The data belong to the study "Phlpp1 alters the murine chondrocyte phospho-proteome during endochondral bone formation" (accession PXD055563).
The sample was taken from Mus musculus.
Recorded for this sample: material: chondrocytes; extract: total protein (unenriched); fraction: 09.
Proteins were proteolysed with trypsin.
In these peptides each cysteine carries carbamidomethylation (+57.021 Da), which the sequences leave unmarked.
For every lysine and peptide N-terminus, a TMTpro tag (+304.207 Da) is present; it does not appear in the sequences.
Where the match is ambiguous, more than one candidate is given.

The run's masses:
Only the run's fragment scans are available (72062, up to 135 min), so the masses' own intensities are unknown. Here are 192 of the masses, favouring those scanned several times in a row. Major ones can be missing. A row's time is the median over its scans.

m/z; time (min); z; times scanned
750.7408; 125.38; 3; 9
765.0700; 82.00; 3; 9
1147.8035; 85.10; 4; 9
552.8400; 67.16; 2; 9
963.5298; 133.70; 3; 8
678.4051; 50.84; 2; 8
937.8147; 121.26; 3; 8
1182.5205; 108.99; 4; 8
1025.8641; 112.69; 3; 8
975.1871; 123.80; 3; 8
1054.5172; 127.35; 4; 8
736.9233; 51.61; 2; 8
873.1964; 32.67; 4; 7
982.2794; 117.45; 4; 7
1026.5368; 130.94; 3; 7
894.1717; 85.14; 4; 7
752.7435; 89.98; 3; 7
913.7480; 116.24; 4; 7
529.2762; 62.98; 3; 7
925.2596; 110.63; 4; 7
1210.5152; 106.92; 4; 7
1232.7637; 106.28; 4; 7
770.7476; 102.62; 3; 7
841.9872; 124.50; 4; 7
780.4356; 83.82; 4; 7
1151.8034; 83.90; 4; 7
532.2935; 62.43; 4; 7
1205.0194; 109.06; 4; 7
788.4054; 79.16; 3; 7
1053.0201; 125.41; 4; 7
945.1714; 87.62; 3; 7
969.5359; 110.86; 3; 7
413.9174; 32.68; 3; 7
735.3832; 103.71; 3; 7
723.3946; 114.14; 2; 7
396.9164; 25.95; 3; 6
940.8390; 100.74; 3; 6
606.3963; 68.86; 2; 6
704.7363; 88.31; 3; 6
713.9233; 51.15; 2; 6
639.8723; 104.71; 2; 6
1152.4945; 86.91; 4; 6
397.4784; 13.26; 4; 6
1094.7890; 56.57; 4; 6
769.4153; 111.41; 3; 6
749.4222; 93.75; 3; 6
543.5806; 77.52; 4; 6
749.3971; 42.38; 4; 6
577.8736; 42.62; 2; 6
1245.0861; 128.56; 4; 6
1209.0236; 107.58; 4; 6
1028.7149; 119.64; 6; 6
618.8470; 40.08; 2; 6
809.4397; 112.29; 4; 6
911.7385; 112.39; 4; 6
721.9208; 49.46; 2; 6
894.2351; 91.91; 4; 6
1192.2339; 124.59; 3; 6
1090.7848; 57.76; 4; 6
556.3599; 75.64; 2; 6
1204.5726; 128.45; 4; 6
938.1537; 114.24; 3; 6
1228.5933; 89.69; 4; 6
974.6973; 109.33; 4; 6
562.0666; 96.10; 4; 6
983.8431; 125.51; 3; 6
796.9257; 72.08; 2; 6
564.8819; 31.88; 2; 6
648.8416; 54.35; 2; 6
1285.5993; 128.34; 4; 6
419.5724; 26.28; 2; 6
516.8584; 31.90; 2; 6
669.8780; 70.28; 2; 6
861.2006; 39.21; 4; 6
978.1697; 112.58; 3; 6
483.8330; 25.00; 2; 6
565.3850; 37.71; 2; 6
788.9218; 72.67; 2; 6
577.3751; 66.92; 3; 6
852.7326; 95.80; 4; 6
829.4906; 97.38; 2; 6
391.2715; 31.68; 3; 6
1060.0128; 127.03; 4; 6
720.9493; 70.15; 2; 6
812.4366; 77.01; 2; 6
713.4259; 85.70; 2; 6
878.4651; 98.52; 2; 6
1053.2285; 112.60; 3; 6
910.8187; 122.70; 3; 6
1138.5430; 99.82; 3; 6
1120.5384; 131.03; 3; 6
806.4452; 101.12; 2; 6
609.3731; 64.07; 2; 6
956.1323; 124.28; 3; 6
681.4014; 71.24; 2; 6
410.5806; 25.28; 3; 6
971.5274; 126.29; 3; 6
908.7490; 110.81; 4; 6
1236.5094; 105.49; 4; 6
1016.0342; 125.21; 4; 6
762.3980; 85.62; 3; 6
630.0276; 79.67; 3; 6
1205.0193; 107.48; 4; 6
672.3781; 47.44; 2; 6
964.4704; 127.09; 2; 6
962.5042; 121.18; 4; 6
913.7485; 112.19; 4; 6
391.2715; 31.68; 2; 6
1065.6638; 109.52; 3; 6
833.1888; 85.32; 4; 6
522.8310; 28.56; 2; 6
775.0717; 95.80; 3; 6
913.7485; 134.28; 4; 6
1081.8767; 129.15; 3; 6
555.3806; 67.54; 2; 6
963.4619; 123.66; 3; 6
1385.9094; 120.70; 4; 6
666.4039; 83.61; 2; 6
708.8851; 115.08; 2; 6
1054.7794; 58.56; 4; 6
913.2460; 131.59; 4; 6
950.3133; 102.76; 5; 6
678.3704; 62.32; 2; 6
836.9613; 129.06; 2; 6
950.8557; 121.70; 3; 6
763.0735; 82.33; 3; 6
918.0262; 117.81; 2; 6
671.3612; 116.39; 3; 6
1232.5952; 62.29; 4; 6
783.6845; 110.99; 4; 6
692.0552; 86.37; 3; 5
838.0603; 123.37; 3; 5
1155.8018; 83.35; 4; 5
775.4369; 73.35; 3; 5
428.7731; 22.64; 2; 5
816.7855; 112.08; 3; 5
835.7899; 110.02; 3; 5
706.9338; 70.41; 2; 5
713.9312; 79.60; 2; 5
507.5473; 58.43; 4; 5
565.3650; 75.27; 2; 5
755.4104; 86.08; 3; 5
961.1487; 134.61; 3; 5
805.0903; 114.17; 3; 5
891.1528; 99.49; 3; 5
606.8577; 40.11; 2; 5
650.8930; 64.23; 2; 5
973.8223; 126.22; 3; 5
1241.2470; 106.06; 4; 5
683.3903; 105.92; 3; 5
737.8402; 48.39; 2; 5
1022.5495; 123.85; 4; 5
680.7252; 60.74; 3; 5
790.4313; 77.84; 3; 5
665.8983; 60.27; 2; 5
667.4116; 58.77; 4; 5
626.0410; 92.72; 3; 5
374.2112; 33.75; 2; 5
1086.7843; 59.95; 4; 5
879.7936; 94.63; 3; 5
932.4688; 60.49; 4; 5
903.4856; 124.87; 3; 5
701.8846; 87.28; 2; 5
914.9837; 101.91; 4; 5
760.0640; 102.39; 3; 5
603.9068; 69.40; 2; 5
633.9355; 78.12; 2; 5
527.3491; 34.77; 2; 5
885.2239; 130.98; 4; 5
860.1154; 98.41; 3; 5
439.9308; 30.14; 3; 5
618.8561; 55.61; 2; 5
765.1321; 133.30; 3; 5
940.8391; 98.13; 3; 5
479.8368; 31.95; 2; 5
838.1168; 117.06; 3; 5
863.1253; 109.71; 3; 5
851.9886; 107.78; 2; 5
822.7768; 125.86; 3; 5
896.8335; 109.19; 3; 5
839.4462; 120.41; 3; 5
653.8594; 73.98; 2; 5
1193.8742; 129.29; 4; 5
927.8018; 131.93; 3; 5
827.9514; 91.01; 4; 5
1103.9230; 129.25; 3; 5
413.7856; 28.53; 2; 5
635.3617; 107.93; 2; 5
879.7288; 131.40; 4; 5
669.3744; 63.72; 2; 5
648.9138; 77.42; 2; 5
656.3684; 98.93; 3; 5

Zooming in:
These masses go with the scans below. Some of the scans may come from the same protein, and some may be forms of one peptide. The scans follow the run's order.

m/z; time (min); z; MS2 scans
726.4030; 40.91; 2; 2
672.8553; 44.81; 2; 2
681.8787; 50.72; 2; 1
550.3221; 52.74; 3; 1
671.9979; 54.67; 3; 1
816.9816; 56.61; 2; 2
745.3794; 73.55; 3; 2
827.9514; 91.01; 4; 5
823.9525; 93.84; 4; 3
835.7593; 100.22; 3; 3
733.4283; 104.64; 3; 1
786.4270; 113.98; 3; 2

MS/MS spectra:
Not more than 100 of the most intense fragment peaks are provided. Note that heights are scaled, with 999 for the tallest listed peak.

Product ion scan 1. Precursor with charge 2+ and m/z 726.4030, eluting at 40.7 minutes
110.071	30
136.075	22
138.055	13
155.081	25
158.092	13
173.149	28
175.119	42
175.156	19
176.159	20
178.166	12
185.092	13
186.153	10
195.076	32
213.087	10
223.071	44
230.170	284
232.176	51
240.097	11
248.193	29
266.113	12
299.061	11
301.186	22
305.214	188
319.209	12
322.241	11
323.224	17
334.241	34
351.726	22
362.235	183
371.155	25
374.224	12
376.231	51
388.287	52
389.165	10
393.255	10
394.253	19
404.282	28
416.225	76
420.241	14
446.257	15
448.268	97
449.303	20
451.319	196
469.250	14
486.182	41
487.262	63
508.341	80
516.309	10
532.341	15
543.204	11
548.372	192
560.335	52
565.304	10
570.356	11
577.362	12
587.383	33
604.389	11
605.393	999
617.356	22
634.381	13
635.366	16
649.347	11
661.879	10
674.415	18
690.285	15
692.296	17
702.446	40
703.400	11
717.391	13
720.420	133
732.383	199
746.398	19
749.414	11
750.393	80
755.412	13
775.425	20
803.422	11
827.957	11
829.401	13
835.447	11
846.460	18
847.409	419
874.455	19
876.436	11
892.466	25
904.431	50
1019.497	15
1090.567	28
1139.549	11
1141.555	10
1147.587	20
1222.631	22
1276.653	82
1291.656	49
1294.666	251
Rank 1: GPTGDDGPK
Certainty: near certain
Source protein: Collagen alpha-2(XI) chain (Col11a2, Q64739) (or a close relative)
Fragment matches:
  155.08 int. GP
  305.21 tag ion
  334.24 a1+
  362.24 b1+
  371.16 int. PTGD
  451.32 y1+
  486.18 int. PTGDD
  532.34 a3+
  543.20 int. PTGDDG
  548.37 y2+
  560.34 b3+
  587.38 y3-H2O+
  605.39 y3+
  617.36 b4+
  717.39 precursor-H2O++
  720.42 y4+
  732.38 b5+
  829.40 b6-H2O+
  835.45 y5+
  847.41 b6+
  874.46 y6-H2O+
  876.44 a7+
  892.47 y6+
  904.43 b7+
  1090.57 y8+

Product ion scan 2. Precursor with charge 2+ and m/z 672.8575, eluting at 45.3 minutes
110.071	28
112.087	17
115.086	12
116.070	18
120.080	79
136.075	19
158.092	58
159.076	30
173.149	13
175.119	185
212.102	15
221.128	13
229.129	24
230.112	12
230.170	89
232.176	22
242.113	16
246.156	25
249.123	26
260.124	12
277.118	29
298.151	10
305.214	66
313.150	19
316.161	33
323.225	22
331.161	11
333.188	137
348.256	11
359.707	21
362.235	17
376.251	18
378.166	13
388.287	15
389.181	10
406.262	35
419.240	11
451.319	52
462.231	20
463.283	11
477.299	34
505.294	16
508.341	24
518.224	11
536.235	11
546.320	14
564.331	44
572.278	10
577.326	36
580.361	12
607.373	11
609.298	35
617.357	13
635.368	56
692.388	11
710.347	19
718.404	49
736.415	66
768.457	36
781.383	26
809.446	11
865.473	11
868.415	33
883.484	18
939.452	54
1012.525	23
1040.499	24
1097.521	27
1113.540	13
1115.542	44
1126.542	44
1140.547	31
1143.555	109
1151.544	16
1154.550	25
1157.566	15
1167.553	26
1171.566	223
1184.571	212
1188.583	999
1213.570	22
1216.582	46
Rank 1: TASATFESAR
Certainty: near certain
Source protein: Zinc transporter ZIP11 (Slc39a11, Q8BWY7)
Fragment matches:
  112.09 imm. R-NH3
  120.08 imm. F
  158.09 y1-NH3+
  175.12 y1+
  212.10 int. ASA-H2O
  229.13 y2-NH3+
  230.11 int. ASA
  242.11 int. SAT-H2O
  246.16 y2+
  260.12 int. SAT
  305.21 tag ion
  316.16 y3-NH3+
  331.16 int. ASAT
  333.19 y3+
  378.17 int. TFE
  406.26 b1+
  462.23 y4+
  477.30 b2+
  546.32 b3-H2O+
  564.33 b3+
  607.37 a4+
  609.30 y5+
  617.36 b4-H2O+
  635.37 b4+
  710.35 y6+
  718.40 b5-H2O+
  736.42 b5+
  781.38 y7+
  865.47 b6-H2O+
  868.42 y8+
  883.48 b6+
  939.45 y9+
  1012.53 b7+

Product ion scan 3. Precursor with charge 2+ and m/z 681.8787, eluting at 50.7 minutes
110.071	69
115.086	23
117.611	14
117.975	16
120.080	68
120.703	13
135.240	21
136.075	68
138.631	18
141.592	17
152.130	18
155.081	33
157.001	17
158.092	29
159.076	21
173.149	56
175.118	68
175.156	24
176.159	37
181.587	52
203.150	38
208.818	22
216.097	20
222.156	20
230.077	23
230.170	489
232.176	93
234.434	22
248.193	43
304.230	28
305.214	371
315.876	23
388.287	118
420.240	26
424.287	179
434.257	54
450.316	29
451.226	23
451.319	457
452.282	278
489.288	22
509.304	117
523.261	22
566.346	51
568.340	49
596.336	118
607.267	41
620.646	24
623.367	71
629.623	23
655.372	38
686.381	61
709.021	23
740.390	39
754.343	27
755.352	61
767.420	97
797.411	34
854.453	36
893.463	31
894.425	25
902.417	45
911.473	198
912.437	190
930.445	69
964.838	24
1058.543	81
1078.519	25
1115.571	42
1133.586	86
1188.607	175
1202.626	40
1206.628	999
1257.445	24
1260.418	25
Rank 1: FGSSGGDK
Certainty: near certain
Source protein: Collagen alpha-2(XI) chain (Col11a2, Q64739)
Fragment matches:
  120.08 imm. F
  230.08 int. GGD
  305.21 tag ion
  424.29 a1+
  451.32 y1+
  452.28 b1+
  509.30 b2+
  566.35 y2+
  568.34 a3+
  596.34 b3+
  623.37 y3+
  740.39 b5+
  767.42 y5+
  797.41 b6+
  854.45 y6+
  893.46 y7-H2O+
  894.43 b7-H2O+
  911.47 y7+
  912.44 b7+

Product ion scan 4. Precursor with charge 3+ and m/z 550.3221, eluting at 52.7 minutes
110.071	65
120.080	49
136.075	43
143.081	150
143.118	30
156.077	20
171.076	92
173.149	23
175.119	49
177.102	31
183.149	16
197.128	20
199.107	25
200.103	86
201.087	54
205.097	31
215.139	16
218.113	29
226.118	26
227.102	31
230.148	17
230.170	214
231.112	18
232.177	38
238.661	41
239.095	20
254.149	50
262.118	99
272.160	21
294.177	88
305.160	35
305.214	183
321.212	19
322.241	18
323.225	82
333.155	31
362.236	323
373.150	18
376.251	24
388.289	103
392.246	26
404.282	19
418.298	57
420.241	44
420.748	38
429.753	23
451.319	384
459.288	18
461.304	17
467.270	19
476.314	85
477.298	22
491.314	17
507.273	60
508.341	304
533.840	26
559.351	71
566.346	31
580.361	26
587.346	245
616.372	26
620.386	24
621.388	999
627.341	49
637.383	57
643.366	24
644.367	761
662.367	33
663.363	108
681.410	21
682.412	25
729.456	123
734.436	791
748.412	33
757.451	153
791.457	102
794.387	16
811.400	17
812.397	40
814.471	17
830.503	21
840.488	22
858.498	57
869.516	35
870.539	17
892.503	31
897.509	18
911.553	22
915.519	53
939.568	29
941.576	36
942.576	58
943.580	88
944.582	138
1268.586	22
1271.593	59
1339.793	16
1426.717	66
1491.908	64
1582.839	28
Rank 1: GPQGLTGP[Oxidation]P[Oxidation]GK
Certainty: very likely
Source protein: Collagen alpha-2(XI) chain (Col11a2, Q64739)
Fragment matches:
  143.08 int. GP[Oxidation]-CO
  171.08 int. GP[Oxidation]
  197.13 int. LT-H2O
  199.11 int. P[Oxidation]P[Oxidation]-CO
  215.14 int. LT
  226.12 int. PQ
  227.10 int. P[Oxidation]P[Oxidation]
  254.15 int. GLT-H2O
  272.16 int. GLT
  305.21 tag ion
  362.24 b1+
  451.32 y1+
  459.29 b2+
  491.31 y2-NH3+
  508.34 y2+
  559.35 a3+
  587.35 b3+
  616.37 a4+
  621.39 y3+
  627.34 b4-NH3+
  644.37 b4+
  729.46 a5+
  734.44 y4+
  757.45 b5+
  791.46 y5+
  830.50 a6+
  840.49 b6-H2O+
  858.50 b6+
  892.50 y6+
  897.51 b7-H2O+
  915.52 b7+

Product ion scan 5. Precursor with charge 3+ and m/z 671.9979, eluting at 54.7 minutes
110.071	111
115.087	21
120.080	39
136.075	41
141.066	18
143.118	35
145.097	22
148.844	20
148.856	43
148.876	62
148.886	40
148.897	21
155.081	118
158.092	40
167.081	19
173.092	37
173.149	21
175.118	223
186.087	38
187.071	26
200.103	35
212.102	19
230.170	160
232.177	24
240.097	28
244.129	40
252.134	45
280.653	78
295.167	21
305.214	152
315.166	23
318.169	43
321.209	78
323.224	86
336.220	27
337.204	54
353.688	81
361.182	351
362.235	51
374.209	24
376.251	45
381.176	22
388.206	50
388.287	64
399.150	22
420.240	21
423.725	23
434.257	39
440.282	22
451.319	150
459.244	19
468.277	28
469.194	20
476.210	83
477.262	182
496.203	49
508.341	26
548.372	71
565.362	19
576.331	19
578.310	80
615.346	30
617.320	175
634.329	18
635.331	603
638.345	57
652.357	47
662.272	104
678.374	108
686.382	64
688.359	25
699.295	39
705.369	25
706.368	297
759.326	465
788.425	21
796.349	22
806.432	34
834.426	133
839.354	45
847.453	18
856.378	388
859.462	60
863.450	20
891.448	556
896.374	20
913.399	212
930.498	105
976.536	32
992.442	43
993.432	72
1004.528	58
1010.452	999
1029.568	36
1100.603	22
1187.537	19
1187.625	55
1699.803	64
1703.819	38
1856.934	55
Rank 1: GDTGAQGLPGPPGEDGER
Certainty: near certain
Source protein: Collagen alpha-2(XI) chain (Col11a2, Q64739)
Fragment matches:
  155.08 int. PG
  158.09 y1-NH3+
  175.12 y1+
  186.09 int. QG
  187.07 int. GE
  200.10 int. AQ
  252.13 int. PGP
  305.21 tag ion
  361.18 y3+
  362.24 b1+
  381.18 int. PPGE
  399.15 int. PGED
  476.21 y4+
  477.26 b2+
  496.20 int. PPGED
  578.31 b3+
  617.32 b4-H2O+
  635.33 b4+
  662.27 y6+
  678.37 a5+
  688.36 b5-H2O+
  706.37 b5+
  759.33 y7+
  806.43 a6+
  834.43 b6+
  839.35 y8-NH3+
  856.38 y8+
  863.45 a7+
  891.45 b7+
  896.37 y9-NH3+
  913.40 y9+
  976.54 a8+
  992.44 y10-H2O+
  993.43 y10-NH3+
  1004.53 b8+
  1010.45 y10+

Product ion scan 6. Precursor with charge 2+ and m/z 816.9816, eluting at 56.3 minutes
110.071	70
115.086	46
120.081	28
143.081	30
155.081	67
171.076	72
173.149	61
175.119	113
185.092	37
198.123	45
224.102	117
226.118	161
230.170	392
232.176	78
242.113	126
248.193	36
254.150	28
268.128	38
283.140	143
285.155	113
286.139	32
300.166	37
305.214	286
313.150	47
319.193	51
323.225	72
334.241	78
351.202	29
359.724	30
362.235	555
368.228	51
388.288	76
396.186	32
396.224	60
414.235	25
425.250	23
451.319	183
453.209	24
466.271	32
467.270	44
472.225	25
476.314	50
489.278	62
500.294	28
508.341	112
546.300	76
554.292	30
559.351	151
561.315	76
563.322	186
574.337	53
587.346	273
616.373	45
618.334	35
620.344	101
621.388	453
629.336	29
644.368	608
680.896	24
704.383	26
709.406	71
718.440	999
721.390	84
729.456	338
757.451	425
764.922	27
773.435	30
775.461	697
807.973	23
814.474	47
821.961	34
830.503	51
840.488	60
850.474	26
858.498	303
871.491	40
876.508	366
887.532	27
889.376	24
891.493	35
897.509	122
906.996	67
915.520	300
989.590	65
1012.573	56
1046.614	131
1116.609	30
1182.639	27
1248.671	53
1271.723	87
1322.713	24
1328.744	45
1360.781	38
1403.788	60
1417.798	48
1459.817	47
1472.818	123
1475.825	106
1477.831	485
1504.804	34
Against scan 4, this peptide measures about 16.00 Da lighter. Shared peaks include scan 4's b3+, b4+, b5+, b6+, b7+, y1+, y2+ and y3+. Moved by the same mass: scan 4's y4+ to 718.44, y5+ to 775.46, y6+ to 876.51.
Rank 1: GPQGLTGPP[Oxidation]GK
Certainty: very likely
Source protein: Collagen alpha-2(XI) chain (Col11a2, Q64739)
Fragment matches:
  143.08 int. P[Oxidation]G-CO
  155.08 int. GP
  171.08 int. P[Oxidation]G
  198.12 int. PQ-CO
  226.12 int. PQ
  268.13 int. GPP[Oxidation]
  283.14 int. PQG
  305.21 tag ion
  334.24 a1+
  362.24 b1+
  396.22 int. PQGL
  451.32 y1+
  508.34 y2+
  554.29 int. PQGLTG
  559.35 a3+
  587.35 b3+
  616.37 a4+
  621.39 y3+
  644.37 b4+
  718.44 y4+
  729.46 a5+
  757.45 b5+
  775.46 y5+
  807.97 precursor-H2O++
  830.50 a6+
  840.49 b6-H2O+
  858.50 b6+
  876.51 y6+
  897.51 b7-H2O+
  915.52 b7+
  989.59 y7+
  1012.57 b8+
  1046.61 y8+
  1182.64 b10+
  1271.72 y10+

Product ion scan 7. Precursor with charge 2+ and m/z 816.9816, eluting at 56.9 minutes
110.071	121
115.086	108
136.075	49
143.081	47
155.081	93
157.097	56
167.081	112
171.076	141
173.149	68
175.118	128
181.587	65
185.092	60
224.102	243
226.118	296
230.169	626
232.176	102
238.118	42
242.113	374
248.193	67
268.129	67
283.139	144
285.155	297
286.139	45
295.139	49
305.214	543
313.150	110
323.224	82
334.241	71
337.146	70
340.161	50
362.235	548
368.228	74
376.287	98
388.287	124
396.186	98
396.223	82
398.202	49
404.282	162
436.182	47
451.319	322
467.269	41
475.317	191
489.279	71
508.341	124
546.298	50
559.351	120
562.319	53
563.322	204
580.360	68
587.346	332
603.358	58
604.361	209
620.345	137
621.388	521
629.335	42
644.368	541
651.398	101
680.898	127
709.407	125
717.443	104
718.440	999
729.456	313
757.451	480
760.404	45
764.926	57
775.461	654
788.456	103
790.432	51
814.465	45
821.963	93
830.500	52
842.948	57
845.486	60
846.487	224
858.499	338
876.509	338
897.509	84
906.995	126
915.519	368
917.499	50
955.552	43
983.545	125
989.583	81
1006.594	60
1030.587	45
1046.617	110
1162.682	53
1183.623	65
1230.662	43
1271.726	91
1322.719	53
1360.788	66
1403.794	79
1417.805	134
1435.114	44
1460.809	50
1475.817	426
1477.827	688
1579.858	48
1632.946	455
The same precursor as scan 6. The peaks in common include scan 6's y1+, y2+, y3+, y4+, y5+, y6+, y8+ and y10+.
Rank 1: GPQGLTGPP[Oxidation]GK
Certainty: likely
Source protein: Collagen alpha-2(XI) chain (Col11a2, Q64739), if the peptide is right
Fragment matches:
  268.13 int. GPP[Oxidation]
  283.14 int. PQG
  305.21 tag ion
  334.24 a1+
  362.24 b1+
  396.22 int. PQGL
  451.32 y1+
  508.34 y2+
  559.35 a3+
  587.35 b3+
  604.36 y3-NH3+
  621.39 y3+
  644.37 b4+
  718.44 y4+
  729.46 a5+
  757.45 b5+
  775.46 y5+
  830.50 a6+
  858.50 b6+
  876.51 y6+
  897.51 b7-H2O+
  915.52 b7+
  1046.62 y8+
  1271.73 y10+
  1632.95 precursor+

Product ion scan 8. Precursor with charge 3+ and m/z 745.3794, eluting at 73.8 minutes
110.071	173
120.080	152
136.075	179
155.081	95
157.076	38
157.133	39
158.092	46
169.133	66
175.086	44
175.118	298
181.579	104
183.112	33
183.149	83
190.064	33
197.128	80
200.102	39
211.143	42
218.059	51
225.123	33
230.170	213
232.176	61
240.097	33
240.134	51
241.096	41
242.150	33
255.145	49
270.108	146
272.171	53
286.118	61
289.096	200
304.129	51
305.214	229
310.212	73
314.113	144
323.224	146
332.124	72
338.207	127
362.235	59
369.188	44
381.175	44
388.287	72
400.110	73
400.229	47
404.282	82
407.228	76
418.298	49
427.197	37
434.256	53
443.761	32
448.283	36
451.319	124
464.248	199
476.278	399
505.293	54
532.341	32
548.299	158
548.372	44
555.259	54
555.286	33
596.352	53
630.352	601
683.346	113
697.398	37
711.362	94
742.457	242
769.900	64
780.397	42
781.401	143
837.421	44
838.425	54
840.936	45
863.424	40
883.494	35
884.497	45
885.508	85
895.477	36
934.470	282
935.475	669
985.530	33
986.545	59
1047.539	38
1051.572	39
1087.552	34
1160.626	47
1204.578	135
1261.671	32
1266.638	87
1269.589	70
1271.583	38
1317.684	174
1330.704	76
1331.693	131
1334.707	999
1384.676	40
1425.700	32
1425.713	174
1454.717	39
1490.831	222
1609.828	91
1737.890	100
Rank 1: GNPGPVGFPGDPGPPGEAGPR as its M+1 isotope
Certainty: very likely
Source protein: Collagen alpha-2(XI) chain (Col11a2, Q64739)
Fragment matches:
  120.08 imm. F
  158.09 y1-NH3+
  175.12 y1+
  255.15 y2-NH3+
  270.11 int. PGD
  272.17 y2+
  305.21 tag ion
  362.24 b1+
  381.18 int. PPGE
  400.23 y4+
  448.28 a2+
  476.28 b2+
  630.35 b4+
  683.35 y7+
  780.40 y8+
  781.40 y8+ M+1
  837.42 y9+
  838.43 y9+ M+1
  883.49 b7+
  884.50 b7+ M+1
  934.47 y10+
  935.48 y10+ M+1

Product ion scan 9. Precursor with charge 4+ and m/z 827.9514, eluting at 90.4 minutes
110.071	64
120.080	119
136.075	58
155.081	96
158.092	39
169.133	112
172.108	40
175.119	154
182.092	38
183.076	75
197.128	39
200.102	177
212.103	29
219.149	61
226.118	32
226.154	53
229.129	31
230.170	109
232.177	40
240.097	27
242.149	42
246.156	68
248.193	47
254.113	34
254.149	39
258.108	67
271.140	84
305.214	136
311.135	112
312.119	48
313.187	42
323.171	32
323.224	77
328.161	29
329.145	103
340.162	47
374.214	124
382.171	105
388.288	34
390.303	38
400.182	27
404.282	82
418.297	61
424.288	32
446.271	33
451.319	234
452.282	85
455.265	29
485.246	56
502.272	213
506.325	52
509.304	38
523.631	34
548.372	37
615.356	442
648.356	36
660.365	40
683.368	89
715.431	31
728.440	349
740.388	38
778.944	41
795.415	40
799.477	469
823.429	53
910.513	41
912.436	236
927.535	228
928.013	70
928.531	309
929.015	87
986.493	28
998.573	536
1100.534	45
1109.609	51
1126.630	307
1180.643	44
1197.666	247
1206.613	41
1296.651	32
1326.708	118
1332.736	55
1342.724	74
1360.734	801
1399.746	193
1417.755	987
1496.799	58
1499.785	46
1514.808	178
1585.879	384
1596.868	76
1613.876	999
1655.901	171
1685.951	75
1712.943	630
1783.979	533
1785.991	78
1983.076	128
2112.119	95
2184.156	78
Rank 1: no peptide assigned

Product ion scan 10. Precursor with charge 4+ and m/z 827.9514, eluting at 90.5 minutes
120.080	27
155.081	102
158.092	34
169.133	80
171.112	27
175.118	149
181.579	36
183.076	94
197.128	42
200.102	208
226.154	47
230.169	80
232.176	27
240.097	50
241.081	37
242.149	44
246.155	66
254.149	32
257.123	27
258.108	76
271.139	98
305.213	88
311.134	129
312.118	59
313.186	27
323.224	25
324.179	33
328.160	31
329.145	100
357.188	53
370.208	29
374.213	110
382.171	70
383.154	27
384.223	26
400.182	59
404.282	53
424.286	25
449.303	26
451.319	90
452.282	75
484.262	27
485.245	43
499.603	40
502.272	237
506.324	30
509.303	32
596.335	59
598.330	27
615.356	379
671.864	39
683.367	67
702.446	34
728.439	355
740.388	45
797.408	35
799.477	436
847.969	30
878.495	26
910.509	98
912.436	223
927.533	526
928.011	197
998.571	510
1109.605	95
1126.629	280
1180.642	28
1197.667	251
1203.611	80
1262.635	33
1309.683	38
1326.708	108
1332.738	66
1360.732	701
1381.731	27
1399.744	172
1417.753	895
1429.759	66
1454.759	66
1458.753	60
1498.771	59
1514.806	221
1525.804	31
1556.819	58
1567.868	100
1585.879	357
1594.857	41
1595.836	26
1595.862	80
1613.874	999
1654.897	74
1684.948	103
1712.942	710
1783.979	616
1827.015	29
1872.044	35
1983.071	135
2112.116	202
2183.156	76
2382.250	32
Rank 1: unknown

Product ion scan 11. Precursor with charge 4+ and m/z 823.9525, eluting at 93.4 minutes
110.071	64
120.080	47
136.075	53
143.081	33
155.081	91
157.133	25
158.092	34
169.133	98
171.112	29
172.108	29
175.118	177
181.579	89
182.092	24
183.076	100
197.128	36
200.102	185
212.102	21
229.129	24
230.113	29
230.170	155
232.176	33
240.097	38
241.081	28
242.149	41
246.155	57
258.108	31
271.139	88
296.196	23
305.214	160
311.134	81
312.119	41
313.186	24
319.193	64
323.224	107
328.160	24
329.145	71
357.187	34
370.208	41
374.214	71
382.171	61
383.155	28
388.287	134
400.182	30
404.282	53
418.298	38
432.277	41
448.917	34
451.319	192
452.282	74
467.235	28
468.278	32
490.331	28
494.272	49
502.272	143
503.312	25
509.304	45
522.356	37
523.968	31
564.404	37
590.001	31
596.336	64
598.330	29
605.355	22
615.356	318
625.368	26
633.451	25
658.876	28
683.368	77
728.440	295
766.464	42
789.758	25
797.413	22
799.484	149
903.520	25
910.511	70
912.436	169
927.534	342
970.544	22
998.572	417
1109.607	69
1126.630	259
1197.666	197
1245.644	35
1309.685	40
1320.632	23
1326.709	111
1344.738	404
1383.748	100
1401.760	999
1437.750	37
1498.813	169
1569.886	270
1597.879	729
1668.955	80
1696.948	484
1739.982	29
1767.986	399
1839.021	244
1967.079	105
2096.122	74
Relative to scan 3, the neutral mass is about 1930.04 Da heavier. Shared peaks include that scan's b1+, b2+, b3+, b6+ and b7+.
Rank 1: FGSSGGDKGPVVAAQEAQAQAILQQAR
Certainty: near certain
Source protein: Collagen alpha-2(XI) chain (Col11a2, Q64739)
Fragment matches:
  120.08 imm. F
  143.08 int. AA
  155.08 int. GP
  158.09 y1-NH3+
  169.13 int. PV-CO
  171.11 int. VA
  172.11 int. AQ-CO
  175.12 y1+
  197.13 int. PV
  200.10 int. AQ
  229.13 y2-NH3+
  230.11 int. QE-CO
  240.10 int. QE-H2O
  242.15 int. LQ
  246.16 y2+
  258.11 int. QE
  271.14 int. AAQ
  296.20 int. PVV
  305.21 tag ion
  311.13 int. AQE-H2O
  313.19 int. QAI
  328.16 int. QAQ
  329.15 int. AQE
  357.19 y3-NH3+
  370.21 int. LQQ
  374.21 y3+
  400.18 int. AAQE
  452.28 b1+
  490.33 int. KG
  502.27 y4+
  509.30 b2+
  596.34 b3+
  598.33 y5-NH3+
  605.36 int. GDK
  615.36 y5+
  683.37 b4+
  728.44 y6+
  797.41 b6+
  799.48 y7+
  910.51 y8-NH3+
  912.44 b7+
  927.53 y8+
  998.57 y9+
  1109.61 y10-NH3+
  1126.63 y10+
  1197.67 y11+
  1309.69 y12-NH3+
  1326.71 y12+
  1344.74 b8+
  1383.75 b9-H2O+
  1401.76 b9+
  1437.75 y13-NH3+
  1498.81 b10+
  1569.89 a11+
  1597.88 b11+
  1668.96 a12+
  1696.95 b12+
  1739.98 a13+
  1767.99 b13+
  1839.02 b14+
  1967.08 b15+
  2096.12 b16+

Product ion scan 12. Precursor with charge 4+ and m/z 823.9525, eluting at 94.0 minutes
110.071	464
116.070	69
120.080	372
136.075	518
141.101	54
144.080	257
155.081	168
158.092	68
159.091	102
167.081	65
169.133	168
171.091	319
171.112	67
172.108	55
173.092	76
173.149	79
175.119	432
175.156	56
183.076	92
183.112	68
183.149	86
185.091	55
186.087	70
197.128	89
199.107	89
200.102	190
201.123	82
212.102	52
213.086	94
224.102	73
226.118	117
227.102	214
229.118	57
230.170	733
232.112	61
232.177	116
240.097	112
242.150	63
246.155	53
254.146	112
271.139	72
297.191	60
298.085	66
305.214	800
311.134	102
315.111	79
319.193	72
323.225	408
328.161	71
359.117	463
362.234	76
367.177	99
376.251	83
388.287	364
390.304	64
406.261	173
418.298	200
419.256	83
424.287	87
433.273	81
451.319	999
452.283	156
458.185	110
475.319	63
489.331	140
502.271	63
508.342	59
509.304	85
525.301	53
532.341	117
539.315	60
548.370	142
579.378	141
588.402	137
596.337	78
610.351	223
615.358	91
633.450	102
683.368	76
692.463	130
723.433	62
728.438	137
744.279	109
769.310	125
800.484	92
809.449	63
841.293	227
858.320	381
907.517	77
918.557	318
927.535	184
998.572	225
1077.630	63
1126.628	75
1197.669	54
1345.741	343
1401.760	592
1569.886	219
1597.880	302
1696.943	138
The same precursor as scan 11. The peaks in common include that scan's y2+, y4+, y5+, y6+, y8+, y9+, y10+ and y11+.
Rank 1: FGSSGGDKGPVVAAQEAQAQAILQQAR
Certainty: near certain
Source protein: Collagen alpha-2(XI) chain (Col11a2, Q64739)
Fragment matches:
  120.08 imm. F
  158.09 y1-NH3+
  175.12 y1+
  246.16 y2+
  305.21 tag ion
  424.29 a1+
  452.28 b1+
  502.27 y4+
  509.30 b2+
  596.34 b3+
  615.36 y5+
  683.37 b4+
  728.44 y6+
  927.54 y8+
  998.57 y9+
  1126.63 y10+
  1197.67 y11+
  1401.76 b9+
  1569.89 a11+
  1597.88 b11+
  1696.94 b12+

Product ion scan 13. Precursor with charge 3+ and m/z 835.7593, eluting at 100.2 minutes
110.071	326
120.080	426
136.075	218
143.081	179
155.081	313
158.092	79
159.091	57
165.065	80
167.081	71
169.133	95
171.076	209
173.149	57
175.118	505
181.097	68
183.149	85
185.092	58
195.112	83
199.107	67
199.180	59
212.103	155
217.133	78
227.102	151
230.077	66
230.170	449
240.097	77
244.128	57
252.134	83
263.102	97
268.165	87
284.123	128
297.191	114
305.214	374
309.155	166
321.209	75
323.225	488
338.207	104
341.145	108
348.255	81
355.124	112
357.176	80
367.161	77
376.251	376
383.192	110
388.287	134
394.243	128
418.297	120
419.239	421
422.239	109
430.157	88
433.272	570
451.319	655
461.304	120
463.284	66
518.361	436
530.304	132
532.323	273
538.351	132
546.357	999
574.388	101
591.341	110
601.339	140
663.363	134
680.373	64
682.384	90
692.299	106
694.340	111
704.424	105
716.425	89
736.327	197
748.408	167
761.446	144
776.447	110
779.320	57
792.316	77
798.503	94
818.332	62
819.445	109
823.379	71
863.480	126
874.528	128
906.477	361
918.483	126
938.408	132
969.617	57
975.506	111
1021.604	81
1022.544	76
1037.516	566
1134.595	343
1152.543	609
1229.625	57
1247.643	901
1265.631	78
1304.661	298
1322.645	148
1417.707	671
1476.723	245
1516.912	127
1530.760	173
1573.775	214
Rank 1: AGLP[Oxidation]GSDGP[Oxidation]P[Oxidation]GP[Oxidation]P[Oxidation]GTSLMLPFR
Certainty: likely
Source protein: Collagen alpha-2(XI) chain (Col11a2, Q64739), if the peptide is right
Fragment matches:
  120.08 imm. F
  158.09 y1-NH3+
  175.12 y1+
  284.12 int. GP[Oxidation]P[Oxidation]
  305.21 tag ion
  341.15 int. GP[Oxidation]P[Oxidation]G
  348.26 a1+
  376.25 b1+
  419.24 y3+
  430.16 int. P[Oxidation]GSDG
  433.27 b2+
  518.36 a3+
  532.32 y4+
  546.36 b3+
  663.36 y5+
  716.43 b5+
  776.45 y6+
  863.48 y7+
  918.48 b7+
  975.51 b8+
  1134.60 y10+
  1229.63 y11-H2O+
  1247.64 y11+
  1304.66 y12+
  1417.71 y13+
  1530.76 y14+

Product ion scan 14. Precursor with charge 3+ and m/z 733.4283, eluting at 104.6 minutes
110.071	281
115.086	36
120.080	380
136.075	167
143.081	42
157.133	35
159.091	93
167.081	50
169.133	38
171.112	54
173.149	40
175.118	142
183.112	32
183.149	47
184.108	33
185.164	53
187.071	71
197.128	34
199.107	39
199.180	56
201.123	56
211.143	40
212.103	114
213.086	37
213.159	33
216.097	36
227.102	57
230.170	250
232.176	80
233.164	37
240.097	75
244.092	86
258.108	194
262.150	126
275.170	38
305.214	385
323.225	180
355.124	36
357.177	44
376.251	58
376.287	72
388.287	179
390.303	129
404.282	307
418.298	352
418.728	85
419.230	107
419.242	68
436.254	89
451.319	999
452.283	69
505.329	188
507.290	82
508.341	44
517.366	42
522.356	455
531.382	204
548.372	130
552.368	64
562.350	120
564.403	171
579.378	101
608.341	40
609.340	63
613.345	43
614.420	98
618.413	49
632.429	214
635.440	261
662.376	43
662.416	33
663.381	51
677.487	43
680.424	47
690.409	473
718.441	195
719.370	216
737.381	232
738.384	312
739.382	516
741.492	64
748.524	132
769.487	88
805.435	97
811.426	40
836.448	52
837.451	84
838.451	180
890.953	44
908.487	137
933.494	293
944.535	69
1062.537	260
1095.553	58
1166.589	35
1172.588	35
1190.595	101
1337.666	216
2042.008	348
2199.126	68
Rank 1: VTGQN[Deamidated]QEQFLLLAK
Certainty: near certain
Source protein: COP9 signalosome complex subunit 7a (Cops7a, Q9CZ04)
Fragment matches:
  120.08 imm. F
  305.21 tag ion
  376.29 a1+
  404.28 b1+
  451.32 y1+
  505.33 b2+
  522.36 y2+
  562.35 b3+
  618.41 y3-NH3+
  635.44 y3+
  662.42 a4+
  690.41 b4+
  748.52 y4+
  805.44 b5+
  933.49 b6+
  1062.54 b7+
  1172.59 b8-H2O+
  1190.60 b8+
  1337.67 b9+

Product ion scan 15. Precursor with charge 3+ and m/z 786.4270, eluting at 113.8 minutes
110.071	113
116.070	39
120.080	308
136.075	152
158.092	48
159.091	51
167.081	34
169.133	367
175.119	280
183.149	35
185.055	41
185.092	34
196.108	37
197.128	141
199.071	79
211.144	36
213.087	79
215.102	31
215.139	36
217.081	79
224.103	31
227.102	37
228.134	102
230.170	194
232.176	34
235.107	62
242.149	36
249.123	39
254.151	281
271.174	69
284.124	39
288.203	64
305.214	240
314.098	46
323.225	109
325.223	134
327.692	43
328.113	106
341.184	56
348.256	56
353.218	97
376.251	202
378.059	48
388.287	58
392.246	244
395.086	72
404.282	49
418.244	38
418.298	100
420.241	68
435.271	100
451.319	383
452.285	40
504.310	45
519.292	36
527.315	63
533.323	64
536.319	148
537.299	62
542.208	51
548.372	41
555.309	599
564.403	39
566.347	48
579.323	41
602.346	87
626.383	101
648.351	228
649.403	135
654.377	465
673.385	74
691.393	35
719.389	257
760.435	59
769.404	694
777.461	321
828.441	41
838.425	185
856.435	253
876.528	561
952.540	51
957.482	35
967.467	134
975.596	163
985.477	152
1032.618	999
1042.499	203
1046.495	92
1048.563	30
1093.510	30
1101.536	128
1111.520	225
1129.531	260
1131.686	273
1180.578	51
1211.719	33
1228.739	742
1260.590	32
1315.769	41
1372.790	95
Rank 1: SYVDSEGSPVGVVQLTFLR
Certainty: near certain
Source protein: Collagen alpha-2(XI) chain (Col11a2, Q64739)
Fragment matches:
  120.08 imm. F
  136.08 imm. Y
  158.09 y1-NH3+
  167.08 int. SP-H2O
  169.13 int. PV-CO
  175.12 y1+
  185.09 int. SP
  197.13 int. PV
  199.07 int. SE-H2O
  215.10 int. VD
  215.14 int. LT
  217.08 int. SE
  228.13 int. VQ
  242.15 int. QL
  249.12 int. TF
  254.15 int. PVG
  271.17 y2-NH3+
  288.20 y2+
  305.21 tag ion
  341.18 int. GSPV
  353.22 int. PVGV
  392.25 b1+
  418.24 y3-NH3+
  435.27 y3+
  452.29 int. PVGVV
  519.29 y4-NH3+
  527.32 a2+
  536.32 y4+
  537.30 b2-H2O+
  555.31 b2+
  566.35 y10++
  626.38 a3+
  649.40 y5+
  654.38 b3+
  760.44 y6-NH3+
  769.40 b4+
  777.46 y6+
  828.44 a5+
  838.43 b5-H2O+
  856.44 b5+
  876.53 y7+
  957.48 a6+
  967.47 b6-H2O+
  975.60 y8+
  985.48 b6+
  1032.62 y9+
  1042.50 b7+
  1101.54 a8+
  1111.52 b8-H2O+
  1129.53 b8+
  1131.69 y10+
  1211.72 y11-NH3+
  1228.74 y11+
  1315.77 y12+
  1372.79 y13+

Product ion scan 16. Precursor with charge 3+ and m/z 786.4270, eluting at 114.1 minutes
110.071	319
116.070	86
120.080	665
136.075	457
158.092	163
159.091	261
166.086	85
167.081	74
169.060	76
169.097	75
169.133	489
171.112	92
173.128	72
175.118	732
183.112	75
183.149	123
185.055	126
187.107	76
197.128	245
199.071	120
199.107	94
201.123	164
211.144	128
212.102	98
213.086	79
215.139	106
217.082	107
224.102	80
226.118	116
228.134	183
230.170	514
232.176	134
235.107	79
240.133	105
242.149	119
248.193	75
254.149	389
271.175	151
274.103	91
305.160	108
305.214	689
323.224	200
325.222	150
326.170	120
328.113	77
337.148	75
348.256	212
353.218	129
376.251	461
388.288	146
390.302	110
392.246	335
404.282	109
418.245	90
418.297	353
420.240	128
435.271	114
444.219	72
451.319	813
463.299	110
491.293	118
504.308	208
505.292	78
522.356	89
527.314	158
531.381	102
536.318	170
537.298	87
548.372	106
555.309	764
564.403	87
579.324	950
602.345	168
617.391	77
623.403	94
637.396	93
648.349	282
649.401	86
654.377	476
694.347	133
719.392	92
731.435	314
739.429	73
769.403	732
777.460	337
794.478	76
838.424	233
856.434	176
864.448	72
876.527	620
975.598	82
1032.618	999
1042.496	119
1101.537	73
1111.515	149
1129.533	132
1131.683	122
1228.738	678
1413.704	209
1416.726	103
The same precursor as scan 15 and at about the same time. Shared peaks include that scan's y4+, y5+, y6+, y7+, y8+, y9+, y10+ and y11+.
Rank 1: SYVDSEGSPVGVVQLTFLR
Certainty: near certain
Source protein: Collagen alpha-2(XI) chain (Col11a2, Q64739)
Fragment matches:
  120.08 imm. F
  136.08 imm. Y
  158.09 y1-NH3+
  169.13 int. PV-CO
  175.12 y1+
  197.13 int. PV
  199.07 int. SE-H2O
  215.14 int. LT
  217.08 int. SE
  228.13 int. VQ
  242.15 int. QL
  254.15 int. PVG
  271.18 y2-NH3+
  274.10 int. SEG
  305.21 tag ion
  353.22 int. PVGV
  392.25 b1+
  418.25 y3-NH3+
  435.27 y3+
  527.31 a2+
  536.32 y4+
  537.30 b2-H2O+
  555.31 b2+
  649.40 y5+
  654.38 b3+
  769.40 b4+
  777.46 y6+
  838.42 b5-H2O+
  856.43 b5+
  876.53 y7+
  975.60 y8+
  1032.62 y9+
  1042.50 b7+
  1101.54 a8+
  1111.52 b8-H2O+
  1129.53 b8+
  1131.68 y10+
  1228.74 y11+

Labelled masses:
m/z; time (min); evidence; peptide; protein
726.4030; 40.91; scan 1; GPTGDDGPK; Col11a2 (or a close relative)
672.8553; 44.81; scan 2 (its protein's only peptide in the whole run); TASATFESAR; Slc39a11 (rests on one peptide)
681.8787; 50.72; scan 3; FGSSGGDK; Col11a2
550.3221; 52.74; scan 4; GPQGLTGP[Oxidation]P[Oxidation]GK; Col11a2
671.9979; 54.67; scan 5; GDTGAQGLPGPPGEDGER; Col11a2
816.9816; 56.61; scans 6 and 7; GPQGLTGPP[Oxidation]GK; Col11a2
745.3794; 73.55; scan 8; GNPGPVGFPGDPGPPGEAGPR as its M+1 isotope; Col11a2
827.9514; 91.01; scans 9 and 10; no label; -
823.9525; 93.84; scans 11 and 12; FGSSGGDKGPVVAAQEAQAQAILQQAR; Col11a2
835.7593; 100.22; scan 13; AGLP[Oxidation]GSDGP[Oxidation]P[Oxidation]GP[Oxidation]P[Oxidation]GTSLMLPFR (uncertain); Col11a2, if the peptide is right
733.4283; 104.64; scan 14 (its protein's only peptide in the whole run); VTGQN[Deamidated]QEQFLLLAK; Cops7a (rests on one peptide)
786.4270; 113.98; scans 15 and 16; SYVDSEGSPVGVVQLTFLR; Col11a2

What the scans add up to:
- Scans 1, 3, 4, 5, 6, 8, 11, 12, 15 and 16: 7 peptides of Collagen alpha-2(XI) chain (Col11a2, Q64739). These scans cover residues 456-482, 523-533, 574-591, 1255-1284 and 1623-1641 of its 1736 residues. 1 of the peptides could also come from a close relative. Scans 7 and 13 may belong here too.